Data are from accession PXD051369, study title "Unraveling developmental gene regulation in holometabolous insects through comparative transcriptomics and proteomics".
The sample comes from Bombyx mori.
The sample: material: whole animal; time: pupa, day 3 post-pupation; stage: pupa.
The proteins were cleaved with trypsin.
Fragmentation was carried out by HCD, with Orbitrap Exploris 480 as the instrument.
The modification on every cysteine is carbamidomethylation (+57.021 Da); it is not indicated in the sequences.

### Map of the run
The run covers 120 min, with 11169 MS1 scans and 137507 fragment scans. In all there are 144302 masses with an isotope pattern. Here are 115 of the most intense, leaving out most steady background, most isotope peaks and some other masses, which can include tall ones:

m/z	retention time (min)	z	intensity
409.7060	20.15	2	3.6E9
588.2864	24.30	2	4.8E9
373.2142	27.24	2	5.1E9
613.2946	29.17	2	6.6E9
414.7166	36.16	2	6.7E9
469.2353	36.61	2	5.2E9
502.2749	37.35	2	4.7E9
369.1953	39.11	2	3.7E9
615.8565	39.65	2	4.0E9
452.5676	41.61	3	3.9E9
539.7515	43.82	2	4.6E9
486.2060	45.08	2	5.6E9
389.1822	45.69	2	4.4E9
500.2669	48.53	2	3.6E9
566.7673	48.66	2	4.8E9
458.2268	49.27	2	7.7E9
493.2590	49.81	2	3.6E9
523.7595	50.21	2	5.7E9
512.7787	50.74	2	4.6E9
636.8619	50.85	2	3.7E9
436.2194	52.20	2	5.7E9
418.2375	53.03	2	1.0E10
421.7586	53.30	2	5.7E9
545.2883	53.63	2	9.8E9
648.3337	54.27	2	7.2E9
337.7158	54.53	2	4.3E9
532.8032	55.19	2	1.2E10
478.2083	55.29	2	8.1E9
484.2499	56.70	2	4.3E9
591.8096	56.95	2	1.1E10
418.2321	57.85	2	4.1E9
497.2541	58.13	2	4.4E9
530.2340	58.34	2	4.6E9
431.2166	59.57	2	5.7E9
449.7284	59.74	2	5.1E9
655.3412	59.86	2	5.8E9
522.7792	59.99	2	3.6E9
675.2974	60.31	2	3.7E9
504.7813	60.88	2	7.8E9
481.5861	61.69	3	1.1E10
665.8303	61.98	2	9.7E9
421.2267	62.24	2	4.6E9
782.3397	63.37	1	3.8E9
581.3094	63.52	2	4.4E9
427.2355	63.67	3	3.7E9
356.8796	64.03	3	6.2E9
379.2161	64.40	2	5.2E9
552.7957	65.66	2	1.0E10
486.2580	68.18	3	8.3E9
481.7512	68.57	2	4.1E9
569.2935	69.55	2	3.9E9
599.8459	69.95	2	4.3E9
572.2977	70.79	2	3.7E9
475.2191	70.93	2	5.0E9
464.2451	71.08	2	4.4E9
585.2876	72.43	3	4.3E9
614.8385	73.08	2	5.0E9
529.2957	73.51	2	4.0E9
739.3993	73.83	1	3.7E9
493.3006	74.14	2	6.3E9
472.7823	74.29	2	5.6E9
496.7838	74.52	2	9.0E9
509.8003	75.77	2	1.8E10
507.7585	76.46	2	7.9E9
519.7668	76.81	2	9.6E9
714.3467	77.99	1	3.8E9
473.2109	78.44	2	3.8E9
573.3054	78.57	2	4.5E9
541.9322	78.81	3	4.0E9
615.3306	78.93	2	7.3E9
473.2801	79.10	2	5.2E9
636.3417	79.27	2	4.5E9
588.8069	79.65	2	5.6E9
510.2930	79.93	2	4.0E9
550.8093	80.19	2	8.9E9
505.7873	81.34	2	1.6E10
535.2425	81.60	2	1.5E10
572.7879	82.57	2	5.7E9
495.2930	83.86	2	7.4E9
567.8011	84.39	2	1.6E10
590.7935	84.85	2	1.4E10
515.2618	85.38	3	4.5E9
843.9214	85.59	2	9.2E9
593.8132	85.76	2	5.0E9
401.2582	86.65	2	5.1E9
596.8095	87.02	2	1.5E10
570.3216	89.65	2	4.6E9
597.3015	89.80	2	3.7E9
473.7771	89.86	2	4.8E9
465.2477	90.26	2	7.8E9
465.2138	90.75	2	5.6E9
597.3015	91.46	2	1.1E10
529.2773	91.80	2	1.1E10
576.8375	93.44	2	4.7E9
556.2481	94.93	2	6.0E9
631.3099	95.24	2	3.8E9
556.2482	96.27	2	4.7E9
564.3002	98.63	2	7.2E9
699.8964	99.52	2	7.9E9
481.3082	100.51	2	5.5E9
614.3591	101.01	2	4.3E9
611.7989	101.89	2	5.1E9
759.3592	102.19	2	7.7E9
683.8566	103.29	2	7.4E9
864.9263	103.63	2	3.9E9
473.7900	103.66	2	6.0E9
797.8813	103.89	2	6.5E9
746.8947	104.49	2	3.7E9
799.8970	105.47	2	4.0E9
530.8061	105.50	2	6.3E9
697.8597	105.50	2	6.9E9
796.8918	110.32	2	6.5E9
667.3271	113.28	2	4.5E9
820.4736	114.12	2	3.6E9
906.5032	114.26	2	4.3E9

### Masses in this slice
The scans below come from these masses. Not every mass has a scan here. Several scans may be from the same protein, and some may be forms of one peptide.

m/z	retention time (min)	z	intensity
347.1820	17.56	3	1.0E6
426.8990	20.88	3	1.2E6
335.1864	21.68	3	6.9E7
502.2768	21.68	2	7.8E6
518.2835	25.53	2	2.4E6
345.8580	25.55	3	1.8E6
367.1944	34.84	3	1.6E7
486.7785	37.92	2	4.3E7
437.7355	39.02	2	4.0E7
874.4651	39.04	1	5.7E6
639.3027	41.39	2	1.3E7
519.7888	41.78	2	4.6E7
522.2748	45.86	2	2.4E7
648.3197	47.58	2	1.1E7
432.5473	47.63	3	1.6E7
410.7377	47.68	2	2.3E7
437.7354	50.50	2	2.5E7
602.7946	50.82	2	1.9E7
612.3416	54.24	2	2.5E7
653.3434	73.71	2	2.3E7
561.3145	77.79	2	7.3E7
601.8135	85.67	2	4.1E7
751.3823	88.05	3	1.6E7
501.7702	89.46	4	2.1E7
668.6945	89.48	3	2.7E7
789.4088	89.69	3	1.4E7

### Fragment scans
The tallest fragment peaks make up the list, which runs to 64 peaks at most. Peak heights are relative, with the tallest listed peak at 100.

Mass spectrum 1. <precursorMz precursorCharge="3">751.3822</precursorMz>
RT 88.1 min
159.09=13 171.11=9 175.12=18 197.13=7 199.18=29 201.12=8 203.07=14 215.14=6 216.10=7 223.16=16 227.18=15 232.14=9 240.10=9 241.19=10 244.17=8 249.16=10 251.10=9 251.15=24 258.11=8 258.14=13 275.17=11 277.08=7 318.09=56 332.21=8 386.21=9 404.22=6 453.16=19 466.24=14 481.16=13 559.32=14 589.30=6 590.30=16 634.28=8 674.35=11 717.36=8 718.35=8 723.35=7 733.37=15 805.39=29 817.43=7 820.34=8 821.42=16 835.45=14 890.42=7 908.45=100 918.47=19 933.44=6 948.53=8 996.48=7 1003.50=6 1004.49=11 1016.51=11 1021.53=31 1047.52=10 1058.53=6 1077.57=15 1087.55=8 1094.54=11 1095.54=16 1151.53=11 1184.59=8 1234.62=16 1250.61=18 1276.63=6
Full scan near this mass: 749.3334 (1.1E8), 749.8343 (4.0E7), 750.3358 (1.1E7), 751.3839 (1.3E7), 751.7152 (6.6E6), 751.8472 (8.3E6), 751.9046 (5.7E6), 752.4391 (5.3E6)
Possible sequences:
- LLNQHQTLEQELSQWEQK | 99%
From: Karst (A0A8R2M7B4)
Assigned peaks:
mz,ion
275.17,y2
404.22,y3
590.30,y4
718.35,y5
805.39,y6
918.47,y7
1047.52,y8
227.18,b2
835.45,b7
948.53,b8
1077.57,b9
258.14,y2-NH3
386.21,y3-H2O
1004.49,y16-H2O++
817.43,b7-H2O
199.18,a2
159.09,Imm-W

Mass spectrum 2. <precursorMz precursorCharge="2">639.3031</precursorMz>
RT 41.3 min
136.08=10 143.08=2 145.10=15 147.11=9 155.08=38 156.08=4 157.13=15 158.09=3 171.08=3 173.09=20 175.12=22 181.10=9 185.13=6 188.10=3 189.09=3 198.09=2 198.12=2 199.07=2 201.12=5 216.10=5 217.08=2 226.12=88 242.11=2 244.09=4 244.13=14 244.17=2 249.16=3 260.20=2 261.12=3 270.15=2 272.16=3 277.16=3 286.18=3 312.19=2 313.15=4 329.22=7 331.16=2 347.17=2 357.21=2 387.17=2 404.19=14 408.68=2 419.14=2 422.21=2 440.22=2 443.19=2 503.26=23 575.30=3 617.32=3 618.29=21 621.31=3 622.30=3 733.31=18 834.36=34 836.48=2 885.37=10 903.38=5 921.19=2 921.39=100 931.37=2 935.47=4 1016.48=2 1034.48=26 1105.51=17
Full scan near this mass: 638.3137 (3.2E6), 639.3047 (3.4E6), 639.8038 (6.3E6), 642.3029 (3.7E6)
Possible sequences:
- ATALSTDDVGGDR | 99%
From: Karst (A0A8R2M7B4)
Assigned peaks:
mz,ion
175.12,y1
347.17,y3
404.19,y4
503.26,y5
618.29,y6
733.31,y7
834.36,y8
921.39,y9
1034.48,y10
1105.51,y11
173.09,b2
244.13,b3
357.21,b4
158.09,y1-NH3
387.17,y4-NH3
408.68,y8-H2O++
903.38,y9-H2O
155.08,b2-H2O
226.12,b3-H2O
145.10,a2
329.22,a4
157.13,int(AL-CO)
171.08,int(ST-H2O)
185.13,int(AL)
189.09,int(ST)
199.07,int(TD-H2O)
201.12,int(LS)
217.08,int(TD)
272.16,int(ALS)
286.18,int(TAL)
419.14,int(STDD)

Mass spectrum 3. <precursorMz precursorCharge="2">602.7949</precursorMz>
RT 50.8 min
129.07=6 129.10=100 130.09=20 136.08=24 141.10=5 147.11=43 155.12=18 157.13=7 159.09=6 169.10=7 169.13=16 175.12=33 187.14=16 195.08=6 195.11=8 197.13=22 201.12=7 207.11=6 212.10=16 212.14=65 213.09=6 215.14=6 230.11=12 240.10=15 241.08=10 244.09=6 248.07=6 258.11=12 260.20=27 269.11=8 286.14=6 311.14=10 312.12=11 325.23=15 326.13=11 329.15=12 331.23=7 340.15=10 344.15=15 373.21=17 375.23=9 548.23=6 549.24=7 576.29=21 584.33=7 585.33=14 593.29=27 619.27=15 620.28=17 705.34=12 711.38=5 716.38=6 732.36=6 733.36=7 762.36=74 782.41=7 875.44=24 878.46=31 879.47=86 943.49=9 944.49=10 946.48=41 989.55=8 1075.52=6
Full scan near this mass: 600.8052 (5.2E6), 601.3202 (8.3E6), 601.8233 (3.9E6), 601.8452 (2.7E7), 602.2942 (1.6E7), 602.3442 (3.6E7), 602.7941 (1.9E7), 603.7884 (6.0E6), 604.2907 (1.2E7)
Possible sequences:
- QEALGESWQR at M+1 | 99%
From: Karst (A0A8R2M7B4)
Assigned peaks:
mz,ion
175.12,y1
576.29,y4
705.34,y5
762.36,y6
875.44,y7
946.48,y8
1075.52,y9
258.11,b2
329.15,b3
240.10,b2-H2O
241.08,b2-NH3
311.14,b3-H2O
312.12,b3-NH3
230.11,a2
593.29,precursor-H2O++
159.09,Imm-W

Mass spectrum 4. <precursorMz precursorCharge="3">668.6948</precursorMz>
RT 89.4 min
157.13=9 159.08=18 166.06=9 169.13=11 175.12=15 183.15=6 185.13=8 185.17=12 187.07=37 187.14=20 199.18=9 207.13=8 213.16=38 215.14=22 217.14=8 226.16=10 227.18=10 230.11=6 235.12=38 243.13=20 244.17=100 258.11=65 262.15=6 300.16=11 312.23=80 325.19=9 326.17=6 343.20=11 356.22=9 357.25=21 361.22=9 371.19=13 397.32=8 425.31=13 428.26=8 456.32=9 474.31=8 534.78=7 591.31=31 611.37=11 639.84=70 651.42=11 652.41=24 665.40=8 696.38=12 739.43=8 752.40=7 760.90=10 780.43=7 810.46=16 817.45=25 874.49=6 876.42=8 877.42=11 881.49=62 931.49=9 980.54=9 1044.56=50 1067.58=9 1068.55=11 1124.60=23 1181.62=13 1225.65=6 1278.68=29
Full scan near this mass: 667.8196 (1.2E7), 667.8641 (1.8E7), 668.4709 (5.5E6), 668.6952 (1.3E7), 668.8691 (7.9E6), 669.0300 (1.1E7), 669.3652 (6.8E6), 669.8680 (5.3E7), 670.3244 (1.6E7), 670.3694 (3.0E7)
Possible sequences:
- ADALLELPHYAAQHIVSR | 99%
From: Karst (A0A8R2M7B4)
Assigned peaks:
mz,ion
175.12,y1
262.15,y2
361.22,y3
474.31,y4
611.37,y5
739.43,y6
810.46,y7
1044.56,y9
1181.62,y10
591.31,y10++
1278.68,y11
639.84,y11++
696.38,y12++
760.90,y13++
817.45,y14++
187.07,b2
258.11,b3
371.19,b4
752.40,y13-NH3++
159.08,a2
230.11,a3
343.20,a4
157.13,int(AL-CO)
185.13,int(AL)
185.17,int(IV-CO)
199.18,int(LL-CO)
207.13,int(PH-CO)
213.16,int(IV)
215.14,int(LE-CO)
227.18,int(LL)
235.12,int(PH)
243.13,int(LE)
300.16,int(DAL)
356.22,int(LLE)

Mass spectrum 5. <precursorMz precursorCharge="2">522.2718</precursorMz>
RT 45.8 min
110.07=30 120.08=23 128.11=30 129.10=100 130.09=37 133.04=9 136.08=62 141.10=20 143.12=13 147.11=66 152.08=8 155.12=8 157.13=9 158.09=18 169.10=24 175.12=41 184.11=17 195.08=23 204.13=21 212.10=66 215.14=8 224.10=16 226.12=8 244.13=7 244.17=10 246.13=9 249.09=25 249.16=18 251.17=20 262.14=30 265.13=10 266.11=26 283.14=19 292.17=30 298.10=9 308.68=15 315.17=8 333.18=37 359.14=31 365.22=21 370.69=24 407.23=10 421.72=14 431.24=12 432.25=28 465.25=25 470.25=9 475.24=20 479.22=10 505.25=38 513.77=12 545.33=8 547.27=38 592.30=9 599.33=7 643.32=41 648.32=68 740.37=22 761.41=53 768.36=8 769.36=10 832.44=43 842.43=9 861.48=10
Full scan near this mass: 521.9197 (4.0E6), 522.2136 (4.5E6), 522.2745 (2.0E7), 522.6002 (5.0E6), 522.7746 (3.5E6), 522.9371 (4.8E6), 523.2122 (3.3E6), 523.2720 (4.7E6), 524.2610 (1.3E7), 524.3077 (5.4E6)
Possible sequences:
- NPALTDVADK | 99%
From: Karst (A0A8R2M7B4)
Assigned peaks:
mz,ion
147.11,y1
262.14,y2
333.18,y3
432.25,y4
547.27,y5
648.32,y6
761.41,y7
832.44,y8
465.25,y9++
212.10,b2
283.14,b3
129.10,y1-H2O
130.09,y1-NH3
244.13,y2-H2O
315.17,y3-H2O
195.08,b2-NH3
265.13,b3-H2O
266.11,b3-NH3
184.11,a2

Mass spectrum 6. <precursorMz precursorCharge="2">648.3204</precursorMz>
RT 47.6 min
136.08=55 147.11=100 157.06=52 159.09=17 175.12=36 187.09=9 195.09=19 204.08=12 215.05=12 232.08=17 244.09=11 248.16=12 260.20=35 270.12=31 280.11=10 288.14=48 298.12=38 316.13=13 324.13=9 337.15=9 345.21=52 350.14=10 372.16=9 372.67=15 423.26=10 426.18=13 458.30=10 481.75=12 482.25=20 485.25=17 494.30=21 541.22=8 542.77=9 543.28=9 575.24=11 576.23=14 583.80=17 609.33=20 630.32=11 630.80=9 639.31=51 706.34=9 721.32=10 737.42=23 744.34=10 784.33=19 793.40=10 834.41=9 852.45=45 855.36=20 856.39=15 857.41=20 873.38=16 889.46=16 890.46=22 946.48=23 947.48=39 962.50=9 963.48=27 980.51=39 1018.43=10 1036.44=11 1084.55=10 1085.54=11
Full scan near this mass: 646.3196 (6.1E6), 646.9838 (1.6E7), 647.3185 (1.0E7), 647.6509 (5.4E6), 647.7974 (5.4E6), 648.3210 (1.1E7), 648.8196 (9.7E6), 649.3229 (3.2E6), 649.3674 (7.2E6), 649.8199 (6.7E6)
Possible sequences:
- EWQDKDAYLK | 99%
From: Karst (A0A8R2M7B4)
Assigned peaks:
mz,ion
147.11,y1
260.20,y2
423.26,y3
494.30,y4
609.33,y5
737.42,y6
852.45,y7
980.51,y8
583.80,y9++
316.13,b2
873.38,b7
1036.44,b8
962.50,y8-H2O
963.48,y8-NH3
481.75,y8-H2O++
482.25,y8-NH3++
298.12,b2-H2O
426.18,b3-H2O
784.33,b6-H2O
855.36,b7-H2O
1018.43,b8-H2O
288.14,a2
639.31,precursor-H2O++
244.09,int(QD)
350.14,int(DAY)
136.08,Imm-Y
159.09,Imm-W

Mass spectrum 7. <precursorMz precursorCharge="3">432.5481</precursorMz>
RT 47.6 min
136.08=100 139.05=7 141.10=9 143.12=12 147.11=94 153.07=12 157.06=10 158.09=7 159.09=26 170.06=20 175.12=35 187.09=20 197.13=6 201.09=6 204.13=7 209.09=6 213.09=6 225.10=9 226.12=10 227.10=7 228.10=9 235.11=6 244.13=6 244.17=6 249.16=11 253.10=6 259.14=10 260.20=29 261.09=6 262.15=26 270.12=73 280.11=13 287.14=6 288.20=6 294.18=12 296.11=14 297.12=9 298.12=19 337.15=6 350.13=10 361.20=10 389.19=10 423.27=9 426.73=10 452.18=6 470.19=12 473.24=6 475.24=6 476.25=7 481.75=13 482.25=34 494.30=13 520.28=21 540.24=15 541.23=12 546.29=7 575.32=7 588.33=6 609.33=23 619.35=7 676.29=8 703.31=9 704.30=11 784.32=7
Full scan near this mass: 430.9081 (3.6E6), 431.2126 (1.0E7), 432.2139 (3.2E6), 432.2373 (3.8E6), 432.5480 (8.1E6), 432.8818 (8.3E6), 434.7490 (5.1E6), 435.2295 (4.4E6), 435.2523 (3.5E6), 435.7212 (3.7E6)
Same neutral mass as scan 6, at another charge and at about the same time. The peaks in common include that scan's y1, y2, y4 and y5.
Possible sequences:
- EWQDKDAYLK | 99%
From: Karst (A0A8R2M7B4)
Assigned peaks:
mz,ion
147.11,y1
260.20,y2
494.30,y4
609.33,y5
426.73,y7++
481.75,y8-H2O++
482.25,y8-NH3++
298.12,b2-H2O
350.13,int(DAY)
136.08,Imm-Y
159.09,Imm-W

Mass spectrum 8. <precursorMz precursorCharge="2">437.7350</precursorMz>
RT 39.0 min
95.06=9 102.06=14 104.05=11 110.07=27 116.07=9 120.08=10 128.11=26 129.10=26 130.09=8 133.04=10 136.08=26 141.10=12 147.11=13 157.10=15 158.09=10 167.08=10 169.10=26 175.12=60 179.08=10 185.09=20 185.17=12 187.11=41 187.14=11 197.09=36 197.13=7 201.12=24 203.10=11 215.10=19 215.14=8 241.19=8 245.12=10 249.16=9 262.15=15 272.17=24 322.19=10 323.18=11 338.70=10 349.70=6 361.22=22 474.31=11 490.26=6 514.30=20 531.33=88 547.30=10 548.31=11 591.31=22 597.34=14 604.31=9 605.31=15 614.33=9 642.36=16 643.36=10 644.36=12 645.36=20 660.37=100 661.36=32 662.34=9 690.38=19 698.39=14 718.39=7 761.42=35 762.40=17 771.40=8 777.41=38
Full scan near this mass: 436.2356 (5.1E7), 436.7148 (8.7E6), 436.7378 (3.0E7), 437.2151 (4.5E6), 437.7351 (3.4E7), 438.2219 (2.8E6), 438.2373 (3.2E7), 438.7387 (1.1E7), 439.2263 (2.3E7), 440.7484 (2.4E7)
Possible sequences:
- DVGELVSR | 85%
- DVEGLVSR | 10%
From: Karst (A0A8R2M7B4)
Assigned peaks under the best match:
mz,ion
175.12,y1
262.15,y2
361.22,y3
474.31,y4
660.37,y6
215.10,b2
158.09,y1-NH3
245.12,y2-NH3
642.36,y6-H2O
197.09,b2-H2O
187.11,a2
102.06,Imm-E

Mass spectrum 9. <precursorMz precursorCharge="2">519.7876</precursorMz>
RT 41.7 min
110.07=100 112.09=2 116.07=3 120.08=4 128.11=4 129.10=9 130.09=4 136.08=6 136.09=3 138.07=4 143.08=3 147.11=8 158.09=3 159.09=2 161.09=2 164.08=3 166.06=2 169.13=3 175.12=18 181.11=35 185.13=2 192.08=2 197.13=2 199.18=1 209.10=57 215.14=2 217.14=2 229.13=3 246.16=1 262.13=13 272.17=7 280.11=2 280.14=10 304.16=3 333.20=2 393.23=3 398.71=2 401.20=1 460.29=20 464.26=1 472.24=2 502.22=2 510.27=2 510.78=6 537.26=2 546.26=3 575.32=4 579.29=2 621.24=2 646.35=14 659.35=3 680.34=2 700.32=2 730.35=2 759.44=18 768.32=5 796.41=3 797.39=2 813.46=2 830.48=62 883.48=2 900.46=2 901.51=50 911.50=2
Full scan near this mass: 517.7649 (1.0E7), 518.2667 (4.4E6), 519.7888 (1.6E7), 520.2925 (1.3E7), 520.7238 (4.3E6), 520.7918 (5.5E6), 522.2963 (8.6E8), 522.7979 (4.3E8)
Possible sequences:
- HAALADTLAR | 99%
From: Karst (A0A8R2M7B4)
Assigned peaks:
mz,ion
175.12,y1
246.16,y2
460.29,y4
575.32,y5
646.35,y6
759.44,y7
830.48,y8
901.51,y9
209.10,b2
280.14,b3
393.23,b4
464.26,b5
579.29,b6
680.34,b7
158.09,y1-NH3
229.13,y2-NH3
262.13,b3-H2O
181.11,a2
510.78,precursor-H2O++
143.08,int(AA)
185.13,int(AL)
197.13,int(TL-H2O)
215.14,int(TL)
401.20,int(LADT)
110.07,Imm-H
112.09,Imm-R-NH3

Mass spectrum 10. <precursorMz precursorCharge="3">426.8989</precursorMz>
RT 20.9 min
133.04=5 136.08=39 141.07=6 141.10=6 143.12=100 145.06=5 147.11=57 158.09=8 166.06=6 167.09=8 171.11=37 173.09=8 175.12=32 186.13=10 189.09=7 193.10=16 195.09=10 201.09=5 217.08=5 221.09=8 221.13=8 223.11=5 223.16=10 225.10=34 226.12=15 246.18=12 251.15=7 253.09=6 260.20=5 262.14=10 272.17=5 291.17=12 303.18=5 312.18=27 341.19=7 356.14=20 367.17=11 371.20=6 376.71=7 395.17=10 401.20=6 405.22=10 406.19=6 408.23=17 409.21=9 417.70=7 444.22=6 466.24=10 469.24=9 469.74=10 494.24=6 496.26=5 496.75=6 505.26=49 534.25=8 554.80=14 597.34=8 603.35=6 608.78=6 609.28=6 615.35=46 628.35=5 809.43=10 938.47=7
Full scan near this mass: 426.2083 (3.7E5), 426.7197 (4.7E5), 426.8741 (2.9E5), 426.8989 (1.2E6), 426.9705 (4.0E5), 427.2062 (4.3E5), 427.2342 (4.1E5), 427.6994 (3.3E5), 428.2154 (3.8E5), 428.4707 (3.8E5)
Possible sequences:
- GLVAEGHPQKDK | 99%
From: Karst (A0A8R2M7B4)
Assigned peaks:
mz,ion
147.11,y1
262.14,y2
615.35,y5
376.71,y6++
809.43,y7
405.22,y7++
938.47,y8
469.74,y8++
505.26,y9++
554.80,y10++
171.11,b2
597.34,y5-H2O
496.26,y9-H2O++
496.75,y9-NH3++
143.12,a2
167.09,int(GH-CO)
173.09,int(AE-CO)
195.09,int(GH)
201.09,int(AE)
226.12,int(PQ)
395.17,int(AEGH)
469.24,int(PQKD)

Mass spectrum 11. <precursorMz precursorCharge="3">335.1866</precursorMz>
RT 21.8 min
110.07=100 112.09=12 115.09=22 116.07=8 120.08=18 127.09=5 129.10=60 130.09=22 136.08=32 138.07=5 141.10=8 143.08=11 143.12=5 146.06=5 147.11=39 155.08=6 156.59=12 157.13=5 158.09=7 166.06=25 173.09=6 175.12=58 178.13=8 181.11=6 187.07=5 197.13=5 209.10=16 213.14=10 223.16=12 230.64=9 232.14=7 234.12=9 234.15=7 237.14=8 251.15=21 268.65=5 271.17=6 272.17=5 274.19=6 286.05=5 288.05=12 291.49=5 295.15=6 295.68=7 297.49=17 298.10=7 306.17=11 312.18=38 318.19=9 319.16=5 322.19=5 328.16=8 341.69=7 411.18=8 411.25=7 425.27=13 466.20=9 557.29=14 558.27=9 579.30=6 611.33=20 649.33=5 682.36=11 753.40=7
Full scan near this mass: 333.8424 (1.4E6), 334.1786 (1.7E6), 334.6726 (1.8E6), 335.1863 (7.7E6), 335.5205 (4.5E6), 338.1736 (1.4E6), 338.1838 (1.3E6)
Possible sequences:
- LHAAGEIHR | 99%
From: Karst (A0A8R2M7B4)
Assigned peaks:
mz,ion
175.12,y1
312.18,y2
156.59,y2++
425.27,y3
213.14,y3++
611.33,y5
306.17,y5++
682.36,y6
341.69,y6++
753.40,y7
297.49,y8+++
251.15,b2
322.19,b3
158.09,y1-NH3
295.15,y2-NH3
268.65,y4-H2O++
223.16,a2
115.09,int(AA-CO)
143.08,int(AA)
181.11,int(HA-CO)
187.07,int(GE)
209.10,int(HA)
110.07,Imm-H
112.09,Imm-R-NH3

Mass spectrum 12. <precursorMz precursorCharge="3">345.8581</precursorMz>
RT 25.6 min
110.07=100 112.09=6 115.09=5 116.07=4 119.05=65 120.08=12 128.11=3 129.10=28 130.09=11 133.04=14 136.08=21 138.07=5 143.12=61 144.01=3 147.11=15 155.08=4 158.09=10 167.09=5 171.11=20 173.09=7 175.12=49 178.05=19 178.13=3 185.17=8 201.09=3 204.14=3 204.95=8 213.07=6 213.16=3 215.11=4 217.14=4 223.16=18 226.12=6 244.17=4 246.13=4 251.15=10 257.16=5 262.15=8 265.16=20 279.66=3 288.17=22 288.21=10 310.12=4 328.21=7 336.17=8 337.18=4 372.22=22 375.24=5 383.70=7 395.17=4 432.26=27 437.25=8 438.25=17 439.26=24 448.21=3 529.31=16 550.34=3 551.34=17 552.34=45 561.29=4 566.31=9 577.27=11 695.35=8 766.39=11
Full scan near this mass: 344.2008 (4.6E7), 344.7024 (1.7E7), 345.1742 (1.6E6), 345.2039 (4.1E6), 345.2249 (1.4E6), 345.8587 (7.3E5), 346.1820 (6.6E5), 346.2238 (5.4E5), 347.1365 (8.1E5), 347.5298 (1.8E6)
Against scan 10, the neutral mass is about 243.12 Da lighter. Recurring here: that scan's b2 and y1. Moved by the same mass, divided by the ion's charge: scan 10's y5 to 372.22 (y3 here), y7 to 566.31 (y5 here), y8 to 695.35 (y6 here), y9++ to 383.70 (y7++ here).
Possible sequences:
- GLVAEGHPQK | 99%
From: Karst (A0A8R2M7B4)
Assigned peaks:
mz,ion
147.11,y1
372.22,y3
566.31,y5
695.35,y6
766.39,y7
383.70,y7++
171.11,b2
129.10,y1-H2O
130.09,y1-NH3
257.16,y2-H2O
143.12,a2
395.17,int(AEGH)
110.07,Imm-H

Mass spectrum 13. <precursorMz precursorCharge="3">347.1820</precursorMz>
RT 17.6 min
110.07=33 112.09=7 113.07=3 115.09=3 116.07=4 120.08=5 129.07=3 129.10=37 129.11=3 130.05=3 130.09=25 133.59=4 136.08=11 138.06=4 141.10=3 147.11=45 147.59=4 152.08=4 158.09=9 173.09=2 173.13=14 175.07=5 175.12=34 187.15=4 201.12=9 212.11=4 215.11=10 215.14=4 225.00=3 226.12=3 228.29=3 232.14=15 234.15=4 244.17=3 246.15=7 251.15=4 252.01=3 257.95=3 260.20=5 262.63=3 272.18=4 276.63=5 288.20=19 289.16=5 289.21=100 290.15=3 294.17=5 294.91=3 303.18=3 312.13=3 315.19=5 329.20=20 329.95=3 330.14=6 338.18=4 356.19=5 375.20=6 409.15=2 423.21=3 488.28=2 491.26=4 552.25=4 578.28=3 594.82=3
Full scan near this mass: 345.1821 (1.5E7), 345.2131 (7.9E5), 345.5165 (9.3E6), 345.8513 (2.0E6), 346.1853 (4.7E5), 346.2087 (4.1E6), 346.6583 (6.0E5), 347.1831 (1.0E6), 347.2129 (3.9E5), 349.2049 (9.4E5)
Possible sequences:
- RHEELEAR | 99%
From: Karst (A0A8R2M7B4)
Assigned peaks:
mz,ion
175.12,y1
246.15,y2
375.20,y3
488.28,y4
294.17,b2
147.59,b2++
423.21,b3
212.11,b3++
552.25,b4
276.63,b4++
158.09,y1-NH3
129.11,a1
110.07,Imm-H
112.09,Imm-R-NH3

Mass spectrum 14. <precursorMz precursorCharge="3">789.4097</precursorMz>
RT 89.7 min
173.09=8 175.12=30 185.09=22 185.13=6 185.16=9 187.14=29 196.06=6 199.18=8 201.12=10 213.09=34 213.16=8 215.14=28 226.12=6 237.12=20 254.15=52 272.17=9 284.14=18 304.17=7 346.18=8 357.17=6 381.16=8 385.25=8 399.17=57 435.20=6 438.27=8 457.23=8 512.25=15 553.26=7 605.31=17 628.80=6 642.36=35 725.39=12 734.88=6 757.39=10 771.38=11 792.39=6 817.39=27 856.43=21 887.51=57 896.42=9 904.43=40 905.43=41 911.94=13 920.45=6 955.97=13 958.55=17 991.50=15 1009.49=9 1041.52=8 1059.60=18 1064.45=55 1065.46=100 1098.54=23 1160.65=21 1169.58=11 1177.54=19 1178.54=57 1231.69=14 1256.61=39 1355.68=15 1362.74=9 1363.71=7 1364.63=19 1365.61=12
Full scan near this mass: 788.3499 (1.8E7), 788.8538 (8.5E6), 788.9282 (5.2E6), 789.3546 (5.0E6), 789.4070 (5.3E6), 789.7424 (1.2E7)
Possible sequences:
- ATVLAAQGADLVSAGHFDGPAIER | 99%
From: Karst (A0A8R2M7B4)
Assigned peaks:
mz,ion
175.12,y1
304.17,y2
642.36,y6
757.39,y7
1041.52,y9
1098.54,y10
1169.58,y11
1256.61,y12
628.80,y12++
1355.68,y13
734.88,y14++
792.39,y15++
856.43,y17++
920.45,y18++
955.97,y19++
991.50,y20++
173.09,b2
385.25,b4
512.25,y9-H2O++
911.94,y18-NH3++
254.15,b3-H2O
438.27,b5-H2O
226.12,int(GPA)
Apparently also in the isolation window: DPWLCSPDAVMER [z=2] - b2 213.09, b3 399.17, y3 435.20, y5 605.31, y7 817.39, y9 1064.45, y10 1177.54

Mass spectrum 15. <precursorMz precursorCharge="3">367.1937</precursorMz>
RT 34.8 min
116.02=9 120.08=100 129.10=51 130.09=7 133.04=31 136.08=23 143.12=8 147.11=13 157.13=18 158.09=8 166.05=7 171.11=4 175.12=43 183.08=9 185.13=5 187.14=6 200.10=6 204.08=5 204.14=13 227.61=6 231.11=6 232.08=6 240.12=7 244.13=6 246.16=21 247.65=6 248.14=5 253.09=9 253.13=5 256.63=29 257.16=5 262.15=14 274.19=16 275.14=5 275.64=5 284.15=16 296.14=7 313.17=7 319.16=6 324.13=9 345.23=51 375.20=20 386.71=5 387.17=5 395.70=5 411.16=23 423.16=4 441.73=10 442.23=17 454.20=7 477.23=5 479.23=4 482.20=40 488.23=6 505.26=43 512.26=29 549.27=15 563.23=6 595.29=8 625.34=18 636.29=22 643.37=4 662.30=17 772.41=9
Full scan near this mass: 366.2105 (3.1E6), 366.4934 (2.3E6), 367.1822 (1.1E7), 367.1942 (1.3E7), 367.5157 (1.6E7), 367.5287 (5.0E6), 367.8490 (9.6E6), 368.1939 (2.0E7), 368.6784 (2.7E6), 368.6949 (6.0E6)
Possible sequences:
- AQQFLHEAR | 99%
From: Karst (A0A8R2M7B4)
Assigned peaks:
mz,ion
175.12,y1
246.16,y2
375.20,y3
512.26,y4
256.63,y4++
625.34,y5
313.17,y5++
772.41,y6
386.71,y6++
200.10,b2
158.09,y1-NH3
441.73,y7-H2O++
183.08,b2-NH3
120.08,Imm-F
Apparently also in the isolation window: SAHDALCAVR [z=3] - y2 274.19, b3 296.14, y3 345.23, b4 411.16, b5 482.20, y4 505.26, b6 595.29

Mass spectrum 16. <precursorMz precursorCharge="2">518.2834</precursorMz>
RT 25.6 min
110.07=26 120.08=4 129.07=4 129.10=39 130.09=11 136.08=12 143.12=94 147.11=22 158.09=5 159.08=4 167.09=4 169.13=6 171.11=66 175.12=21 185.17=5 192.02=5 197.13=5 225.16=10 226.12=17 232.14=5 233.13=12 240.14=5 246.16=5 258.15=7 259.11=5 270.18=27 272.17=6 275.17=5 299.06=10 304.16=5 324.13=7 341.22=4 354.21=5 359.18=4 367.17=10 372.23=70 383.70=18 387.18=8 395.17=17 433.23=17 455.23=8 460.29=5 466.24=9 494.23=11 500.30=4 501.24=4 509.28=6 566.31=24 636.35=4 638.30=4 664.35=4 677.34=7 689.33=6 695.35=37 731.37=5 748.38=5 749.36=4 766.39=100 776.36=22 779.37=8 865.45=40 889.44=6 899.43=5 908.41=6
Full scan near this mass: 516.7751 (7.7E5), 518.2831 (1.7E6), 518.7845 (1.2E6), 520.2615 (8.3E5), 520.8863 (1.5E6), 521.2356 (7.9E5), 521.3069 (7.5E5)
Same neutral mass as scan 12, in a different charge state and at about the same time. The peaks in common include scan 12's b2, y1, y3, y5, y6, y7 and y7++.
Possible sequences:
- GLVAEGHPQK | 99%
From: Karst (A0A8R2M7B4)
Assigned peaks:
mz,ion
147.11,y1
275.17,y2
372.23,y3
566.31,y5
695.35,y6
766.39,y7
383.70,y7++
865.45,y8
433.23,y8++
171.11,b2
270.18,b3
341.22,b4
664.35,b7
129.10,y1-H2O
130.09,y1-NH3
258.15,y2-NH3
354.21,y3-H2O
677.34,y6-H2O
748.38,y7-H2O
749.36,y7-NH3
143.12,a2
636.35,a7
226.12,int(PQ)
324.13,int(EGH)
395.17,int(AEGH)
110.07,Imm-H

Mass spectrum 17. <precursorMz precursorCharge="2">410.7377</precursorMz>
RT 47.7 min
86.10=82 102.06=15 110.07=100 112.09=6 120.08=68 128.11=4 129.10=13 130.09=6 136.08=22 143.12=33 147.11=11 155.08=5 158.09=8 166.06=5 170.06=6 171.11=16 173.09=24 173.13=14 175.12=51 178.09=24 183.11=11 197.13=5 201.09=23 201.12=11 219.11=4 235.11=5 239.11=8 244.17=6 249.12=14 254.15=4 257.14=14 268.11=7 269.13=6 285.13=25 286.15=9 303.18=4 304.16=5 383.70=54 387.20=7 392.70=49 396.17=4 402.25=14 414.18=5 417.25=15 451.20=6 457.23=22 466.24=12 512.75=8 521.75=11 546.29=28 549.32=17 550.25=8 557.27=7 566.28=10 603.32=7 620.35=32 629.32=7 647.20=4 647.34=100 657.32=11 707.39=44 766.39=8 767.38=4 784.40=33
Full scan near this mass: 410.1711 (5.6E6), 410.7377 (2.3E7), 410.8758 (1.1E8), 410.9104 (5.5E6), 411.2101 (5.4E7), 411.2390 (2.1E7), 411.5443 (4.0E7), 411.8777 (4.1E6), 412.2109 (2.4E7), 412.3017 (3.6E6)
Possible sequences:
- LSAFVQR | 98%
From: Karst (A0A8R2M7B4)
Assigned peaks:
mz,ion
175.12,y1
303.18,y2
402.25,y3
549.32,y4
620.35,y5
707.39,y6
201.12,b2
158.09,y1-NH3
286.15,y2-NH3
183.11,b2-H2O
254.15,b3-H2O
173.13,a2
244.17,a3
86.10,Imm-L/I
112.09,Imm-R-NH3
120.08,Imm-F
Apparently also in the isolation window: VAEFHTELER [z=3] - b2 171.11, y2 304.16, y3 417.25, y4 546.29, y5 647.34, y6 784.40

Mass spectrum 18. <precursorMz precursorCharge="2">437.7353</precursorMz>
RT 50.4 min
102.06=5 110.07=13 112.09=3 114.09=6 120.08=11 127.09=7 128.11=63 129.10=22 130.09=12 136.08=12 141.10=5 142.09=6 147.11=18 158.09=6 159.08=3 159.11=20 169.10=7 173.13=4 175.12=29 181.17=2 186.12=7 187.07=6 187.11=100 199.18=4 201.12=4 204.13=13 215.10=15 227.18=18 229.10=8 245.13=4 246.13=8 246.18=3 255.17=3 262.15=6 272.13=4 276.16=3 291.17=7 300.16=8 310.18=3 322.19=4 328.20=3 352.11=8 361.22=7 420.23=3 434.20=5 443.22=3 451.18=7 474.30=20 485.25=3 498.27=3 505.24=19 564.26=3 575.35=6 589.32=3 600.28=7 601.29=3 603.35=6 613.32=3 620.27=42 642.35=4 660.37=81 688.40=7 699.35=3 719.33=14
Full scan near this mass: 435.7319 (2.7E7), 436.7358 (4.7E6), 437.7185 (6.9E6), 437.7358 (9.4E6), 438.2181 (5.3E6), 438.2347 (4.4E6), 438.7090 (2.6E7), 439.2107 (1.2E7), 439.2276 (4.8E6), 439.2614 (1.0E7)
The same precursor as scan 8, but 11 min later. The peaks in common include that scan's b2, y1, y2, y3, y4 and y6.
Possible sequences:
- DVGELVSR | 99%
From: Karst (A0A8R2M7B4)
Assigned peaks:
mz,ion
175.12,y1
262.15,y2
361.22,y3
474.30,y4
603.35,y5
660.37,y6
215.10,b2
272.13,b3
613.32,b6
158.09,y1-NH3
245.13,y2-NH3
642.35,y6-H2O
187.11,a2
300.16,int(GEL)
102.06,Imm-E
112.09,Imm-R-NH3

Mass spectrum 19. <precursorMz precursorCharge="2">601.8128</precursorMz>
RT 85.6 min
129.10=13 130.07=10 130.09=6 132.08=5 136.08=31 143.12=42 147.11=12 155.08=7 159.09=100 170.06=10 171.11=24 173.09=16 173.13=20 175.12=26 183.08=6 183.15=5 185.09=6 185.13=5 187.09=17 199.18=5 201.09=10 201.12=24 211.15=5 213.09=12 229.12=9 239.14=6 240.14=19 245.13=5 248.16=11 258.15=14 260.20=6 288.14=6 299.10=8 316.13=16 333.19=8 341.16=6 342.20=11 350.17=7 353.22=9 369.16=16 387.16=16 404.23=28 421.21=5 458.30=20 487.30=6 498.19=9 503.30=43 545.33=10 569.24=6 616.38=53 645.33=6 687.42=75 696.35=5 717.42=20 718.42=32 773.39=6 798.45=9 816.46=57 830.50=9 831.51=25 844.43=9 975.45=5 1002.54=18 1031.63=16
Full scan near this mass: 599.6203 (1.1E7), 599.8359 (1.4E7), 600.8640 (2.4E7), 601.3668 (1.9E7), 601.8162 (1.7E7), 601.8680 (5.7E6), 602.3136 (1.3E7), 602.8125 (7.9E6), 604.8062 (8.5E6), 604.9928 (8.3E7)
Possible sequences:
- EAWEALVAASR | 99%
From: Karst (A0A8R2M7B4)
Assigned peaks:
mz,ion
175.12,y1
333.19,y3
404.23,y4
503.30,y5
616.38,y6
687.42,y7
816.46,y8
1002.54,y9
201.09,b2
387.16,b3
245.13,y2-NH3
798.45,y8-H2O
183.08,b2-H2O
369.16,b3-H2O
569.24,b5-H2O
173.09,a2
185.13,int(AL)
288.14,int(WE-CO)
316.13,int(WE)
159.09,Imm-W
Apparently also in the isolation window: AVSLLTASPLTK [z=2] - y1 147.11, b2 171.11, y2 248.16, y4 458.30, y5 545.33, y7 717.42, y8 830.50

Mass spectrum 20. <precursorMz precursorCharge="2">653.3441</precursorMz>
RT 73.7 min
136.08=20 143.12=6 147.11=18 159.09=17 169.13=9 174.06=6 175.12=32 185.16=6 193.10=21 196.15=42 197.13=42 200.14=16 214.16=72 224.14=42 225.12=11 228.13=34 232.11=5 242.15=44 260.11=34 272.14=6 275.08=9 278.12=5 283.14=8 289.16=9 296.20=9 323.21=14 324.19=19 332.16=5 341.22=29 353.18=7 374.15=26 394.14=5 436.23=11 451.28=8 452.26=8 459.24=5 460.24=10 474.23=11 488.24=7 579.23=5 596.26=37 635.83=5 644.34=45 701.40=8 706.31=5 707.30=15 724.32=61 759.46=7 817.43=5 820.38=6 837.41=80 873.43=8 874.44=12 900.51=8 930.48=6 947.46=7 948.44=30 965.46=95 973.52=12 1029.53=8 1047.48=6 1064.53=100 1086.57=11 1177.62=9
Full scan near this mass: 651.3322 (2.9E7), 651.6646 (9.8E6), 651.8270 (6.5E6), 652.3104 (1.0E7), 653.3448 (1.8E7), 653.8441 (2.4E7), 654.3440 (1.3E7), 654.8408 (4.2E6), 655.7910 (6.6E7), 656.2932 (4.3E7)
Possible sequences:
- QLVQLQCFNR | 99%
From: Karst (A0A8R2M7B4)
Assigned peaks:
mz,ion
175.12,y1
289.16,y2
436.23,y3
596.26,y4
724.32,y5
837.41,y6
965.46,y7
1064.53,y8
1177.62,y9
242.15,b2
341.22,b3
272.14,y2-NH3
707.30,y5-NH3
820.38,y6-NH3
948.44,y7-NH3
224.14,b2-H2O
225.12,b2-NH3
323.21,b3-H2O
324.19,b3-NH3
452.26,b4-NH3
214.16,a2
644.34,precursor-H2O++
200.14,int(VQ-CO)
228.13,int(VQ)

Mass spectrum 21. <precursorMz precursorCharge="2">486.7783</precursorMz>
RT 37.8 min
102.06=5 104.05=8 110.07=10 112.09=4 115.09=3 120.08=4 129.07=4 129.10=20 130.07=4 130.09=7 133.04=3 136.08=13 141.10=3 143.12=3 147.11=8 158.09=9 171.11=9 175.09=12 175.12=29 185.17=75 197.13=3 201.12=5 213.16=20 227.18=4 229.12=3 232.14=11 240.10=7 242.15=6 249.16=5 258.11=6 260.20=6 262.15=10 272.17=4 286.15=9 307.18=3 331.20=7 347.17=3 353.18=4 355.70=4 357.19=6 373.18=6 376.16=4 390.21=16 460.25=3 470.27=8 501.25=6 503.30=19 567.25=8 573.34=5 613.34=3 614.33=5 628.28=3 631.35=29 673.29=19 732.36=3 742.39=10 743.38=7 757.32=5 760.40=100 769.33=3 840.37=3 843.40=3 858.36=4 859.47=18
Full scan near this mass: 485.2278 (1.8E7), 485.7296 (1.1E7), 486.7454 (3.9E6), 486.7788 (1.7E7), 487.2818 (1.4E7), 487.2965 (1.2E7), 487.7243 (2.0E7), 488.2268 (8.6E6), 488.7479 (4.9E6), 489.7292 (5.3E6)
Possible sequences:
- LVEQIQSR | 99%
From: Karst (A0A8R2M7B4)
Assigned peaks:
mz,ion
175.12,y1
262.15,y2
390.21,y3
503.30,y4
631.35,y5
760.40,y6
859.47,y7
213.16,b2
158.09,y1-NH3
373.18,y3-NH3
613.34,y5-H2O
614.33,y5-NH3
307.18,y5-H2O++
742.39,y6-H2O
743.38,y6-NH3
185.17,a2
201.12,int(VE-CO)
229.12,int(VE)
240.10,int(EQ-H2O)
242.15,int(QI)
258.11,int(EQ)
102.06,Imm-E
112.09,Imm-R-NH3

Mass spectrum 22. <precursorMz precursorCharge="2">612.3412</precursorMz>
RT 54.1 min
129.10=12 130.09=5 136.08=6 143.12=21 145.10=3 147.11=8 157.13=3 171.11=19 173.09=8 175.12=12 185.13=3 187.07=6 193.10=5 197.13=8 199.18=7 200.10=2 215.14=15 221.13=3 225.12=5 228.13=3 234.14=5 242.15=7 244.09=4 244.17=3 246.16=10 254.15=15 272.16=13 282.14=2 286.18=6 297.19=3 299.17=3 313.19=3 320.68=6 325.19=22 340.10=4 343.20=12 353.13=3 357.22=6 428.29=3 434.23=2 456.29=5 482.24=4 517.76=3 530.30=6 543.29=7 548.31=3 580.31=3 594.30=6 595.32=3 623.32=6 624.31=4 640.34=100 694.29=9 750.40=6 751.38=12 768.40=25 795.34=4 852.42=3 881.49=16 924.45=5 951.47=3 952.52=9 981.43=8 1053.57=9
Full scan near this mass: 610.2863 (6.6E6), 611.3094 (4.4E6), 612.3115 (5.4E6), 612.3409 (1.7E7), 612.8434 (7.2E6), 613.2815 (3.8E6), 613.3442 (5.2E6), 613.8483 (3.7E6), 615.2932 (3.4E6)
Possible sequences:
- AVTALQPPAEAR | 99%
From: Karst (A0A8R2M7B4)
Assigned peaks:
mz,ion
175.12,y1
246.16,y2
543.29,y5
640.34,y6
320.68,y6++
768.40,y7
881.49,y8
952.52,y9
1053.57,y10
171.11,b2
272.16,b3
343.20,b4
456.29,b5
623.32,y6-NH3
750.40,y7-H2O
751.38,y7-NH3
254.15,b3-H2O
325.19,b4-H2O
143.12,a2
244.17,a3
428.29,a5
145.10,int(TA-CO)
157.13,int(AL-CO)
173.09,int(TA)
185.13,int(AL)
242.15,int(LQ)
286.18,int(TAL)
313.19,int(ALQ)

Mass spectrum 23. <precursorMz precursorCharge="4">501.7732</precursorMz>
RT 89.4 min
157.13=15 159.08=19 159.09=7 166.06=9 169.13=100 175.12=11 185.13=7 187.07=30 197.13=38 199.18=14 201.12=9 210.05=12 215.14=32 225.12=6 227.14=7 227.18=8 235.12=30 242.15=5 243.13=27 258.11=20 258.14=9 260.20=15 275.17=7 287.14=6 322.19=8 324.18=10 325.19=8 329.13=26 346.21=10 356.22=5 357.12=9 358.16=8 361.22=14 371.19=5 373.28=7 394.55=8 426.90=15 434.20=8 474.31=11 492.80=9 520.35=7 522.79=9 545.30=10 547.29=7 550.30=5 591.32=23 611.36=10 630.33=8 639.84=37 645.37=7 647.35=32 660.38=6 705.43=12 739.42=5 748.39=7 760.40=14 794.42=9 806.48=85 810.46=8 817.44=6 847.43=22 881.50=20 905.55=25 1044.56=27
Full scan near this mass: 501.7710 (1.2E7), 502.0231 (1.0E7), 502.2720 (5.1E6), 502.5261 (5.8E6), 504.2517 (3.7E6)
Same neutral mass as scan 4, in a different charge state and at about the same time. The peaks in common include scan 4's y4, y5, y6, y7, y9, y10++, y11++ and y14++.
Possible sequences:
- ADALLELPHYAAQHIVSR | 99%
From: Karst (A0A8R2M7B4)
Assigned peaks:
mz,ion
175.12,y1
361.22,y3
474.31,y4
611.36,y5
739.42,y6
810.46,y7
881.50,y8
1044.56,y9
522.79,y9++
591.32,y10++
394.55,y10+++
639.84,y11++
426.90,y11+++
817.44,y14++
545.30,y14+++
187.07,b2
258.11,b3
371.19,b4
159.08,a2
356.22,int(LLE)
434.20,int(YAAQ)

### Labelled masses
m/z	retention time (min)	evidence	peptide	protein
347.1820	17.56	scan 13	RHEELEAR	Karst (A0A8R2M7B4)
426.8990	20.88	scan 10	GLVAEGHPQKDK	Karst (A0A8R2M7B4)
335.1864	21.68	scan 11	LHAAGEIHR	Karst (A0A8R2M7B4)
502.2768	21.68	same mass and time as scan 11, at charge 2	LHAAGEIHR	Karst (A0A8R2M7B4)
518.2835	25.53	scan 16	GLVAEGHPQK	Karst (A0A8R2M7B4)
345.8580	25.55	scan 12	GLVAEGHPQK	Karst (A0A8R2M7B4)
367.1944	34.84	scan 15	AQQFLHEAR	Karst (A0A8R2M7B4)
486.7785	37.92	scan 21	LVEQIQSR	Karst (A0A8R2M7B4)
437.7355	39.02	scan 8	DVGELVSR	Karst (A0A8R2M7B4)
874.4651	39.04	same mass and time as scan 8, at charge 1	DVGELVSR	Karst (A0A8R2M7B4)
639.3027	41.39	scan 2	ATALSTDDVGGDR	Karst (A0A8R2M7B4)
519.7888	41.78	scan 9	HAALADTLAR	Karst (A0A8R2M7B4)
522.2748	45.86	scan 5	NPALTDVADK	Karst (A0A8R2M7B4)
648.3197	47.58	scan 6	EWQDKDAYLK	Karst (A0A8R2M7B4)
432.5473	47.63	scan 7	EWQDKDAYLK	Karst (A0A8R2M7B4)
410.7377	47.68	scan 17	LSAFVQR	Karst (A0A8R2M7B4)
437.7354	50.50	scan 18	DVGELVSR	Karst (A0A8R2M7B4)
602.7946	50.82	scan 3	QEALGESWQR at M+1	Karst (A0A8R2M7B4)
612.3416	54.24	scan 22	AVTALQPPAEAR	Karst (A0A8R2M7B4)
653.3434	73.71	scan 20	QLVQLQCFNR	Karst (A0A8R2M7B4)
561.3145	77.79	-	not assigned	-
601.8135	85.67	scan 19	EAWEALVAASR	Karst (A0A8R2M7B4)
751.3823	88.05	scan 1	LLNQHQTLEQELSQWEQK	Karst (A0A8R2M7B4)
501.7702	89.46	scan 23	ADALLELPHYAAQHIVSR	Karst (A0A8R2M7B4)
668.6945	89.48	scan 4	ADALLELPHYAAQHIVSR	Karst (A0A8R2M7B4)
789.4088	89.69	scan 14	ATVLAAQGADLVSAGHFDGPAIER	Karst (A0A8R2M7B4)

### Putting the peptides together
- Scans 1, 2, 3, 4, 5, 6, 7, 8, 9, 10, 11, 12, 13, 14, 15, 16, 17, 18, 19, 20, 21, 22 and 23: 19 peptides of Karst (A0A8R2M7B4). These scans cover residues 1288-1297, 1311-1330, 1364-1371, 1379-1403, 1514-1524, 1572-1613, 1621-1632, 1705-1716, 1748-1756, 1766-1778, 1827-1836, 1933-1950, 1954-1962 and 1966-1973 of its 4123 residues.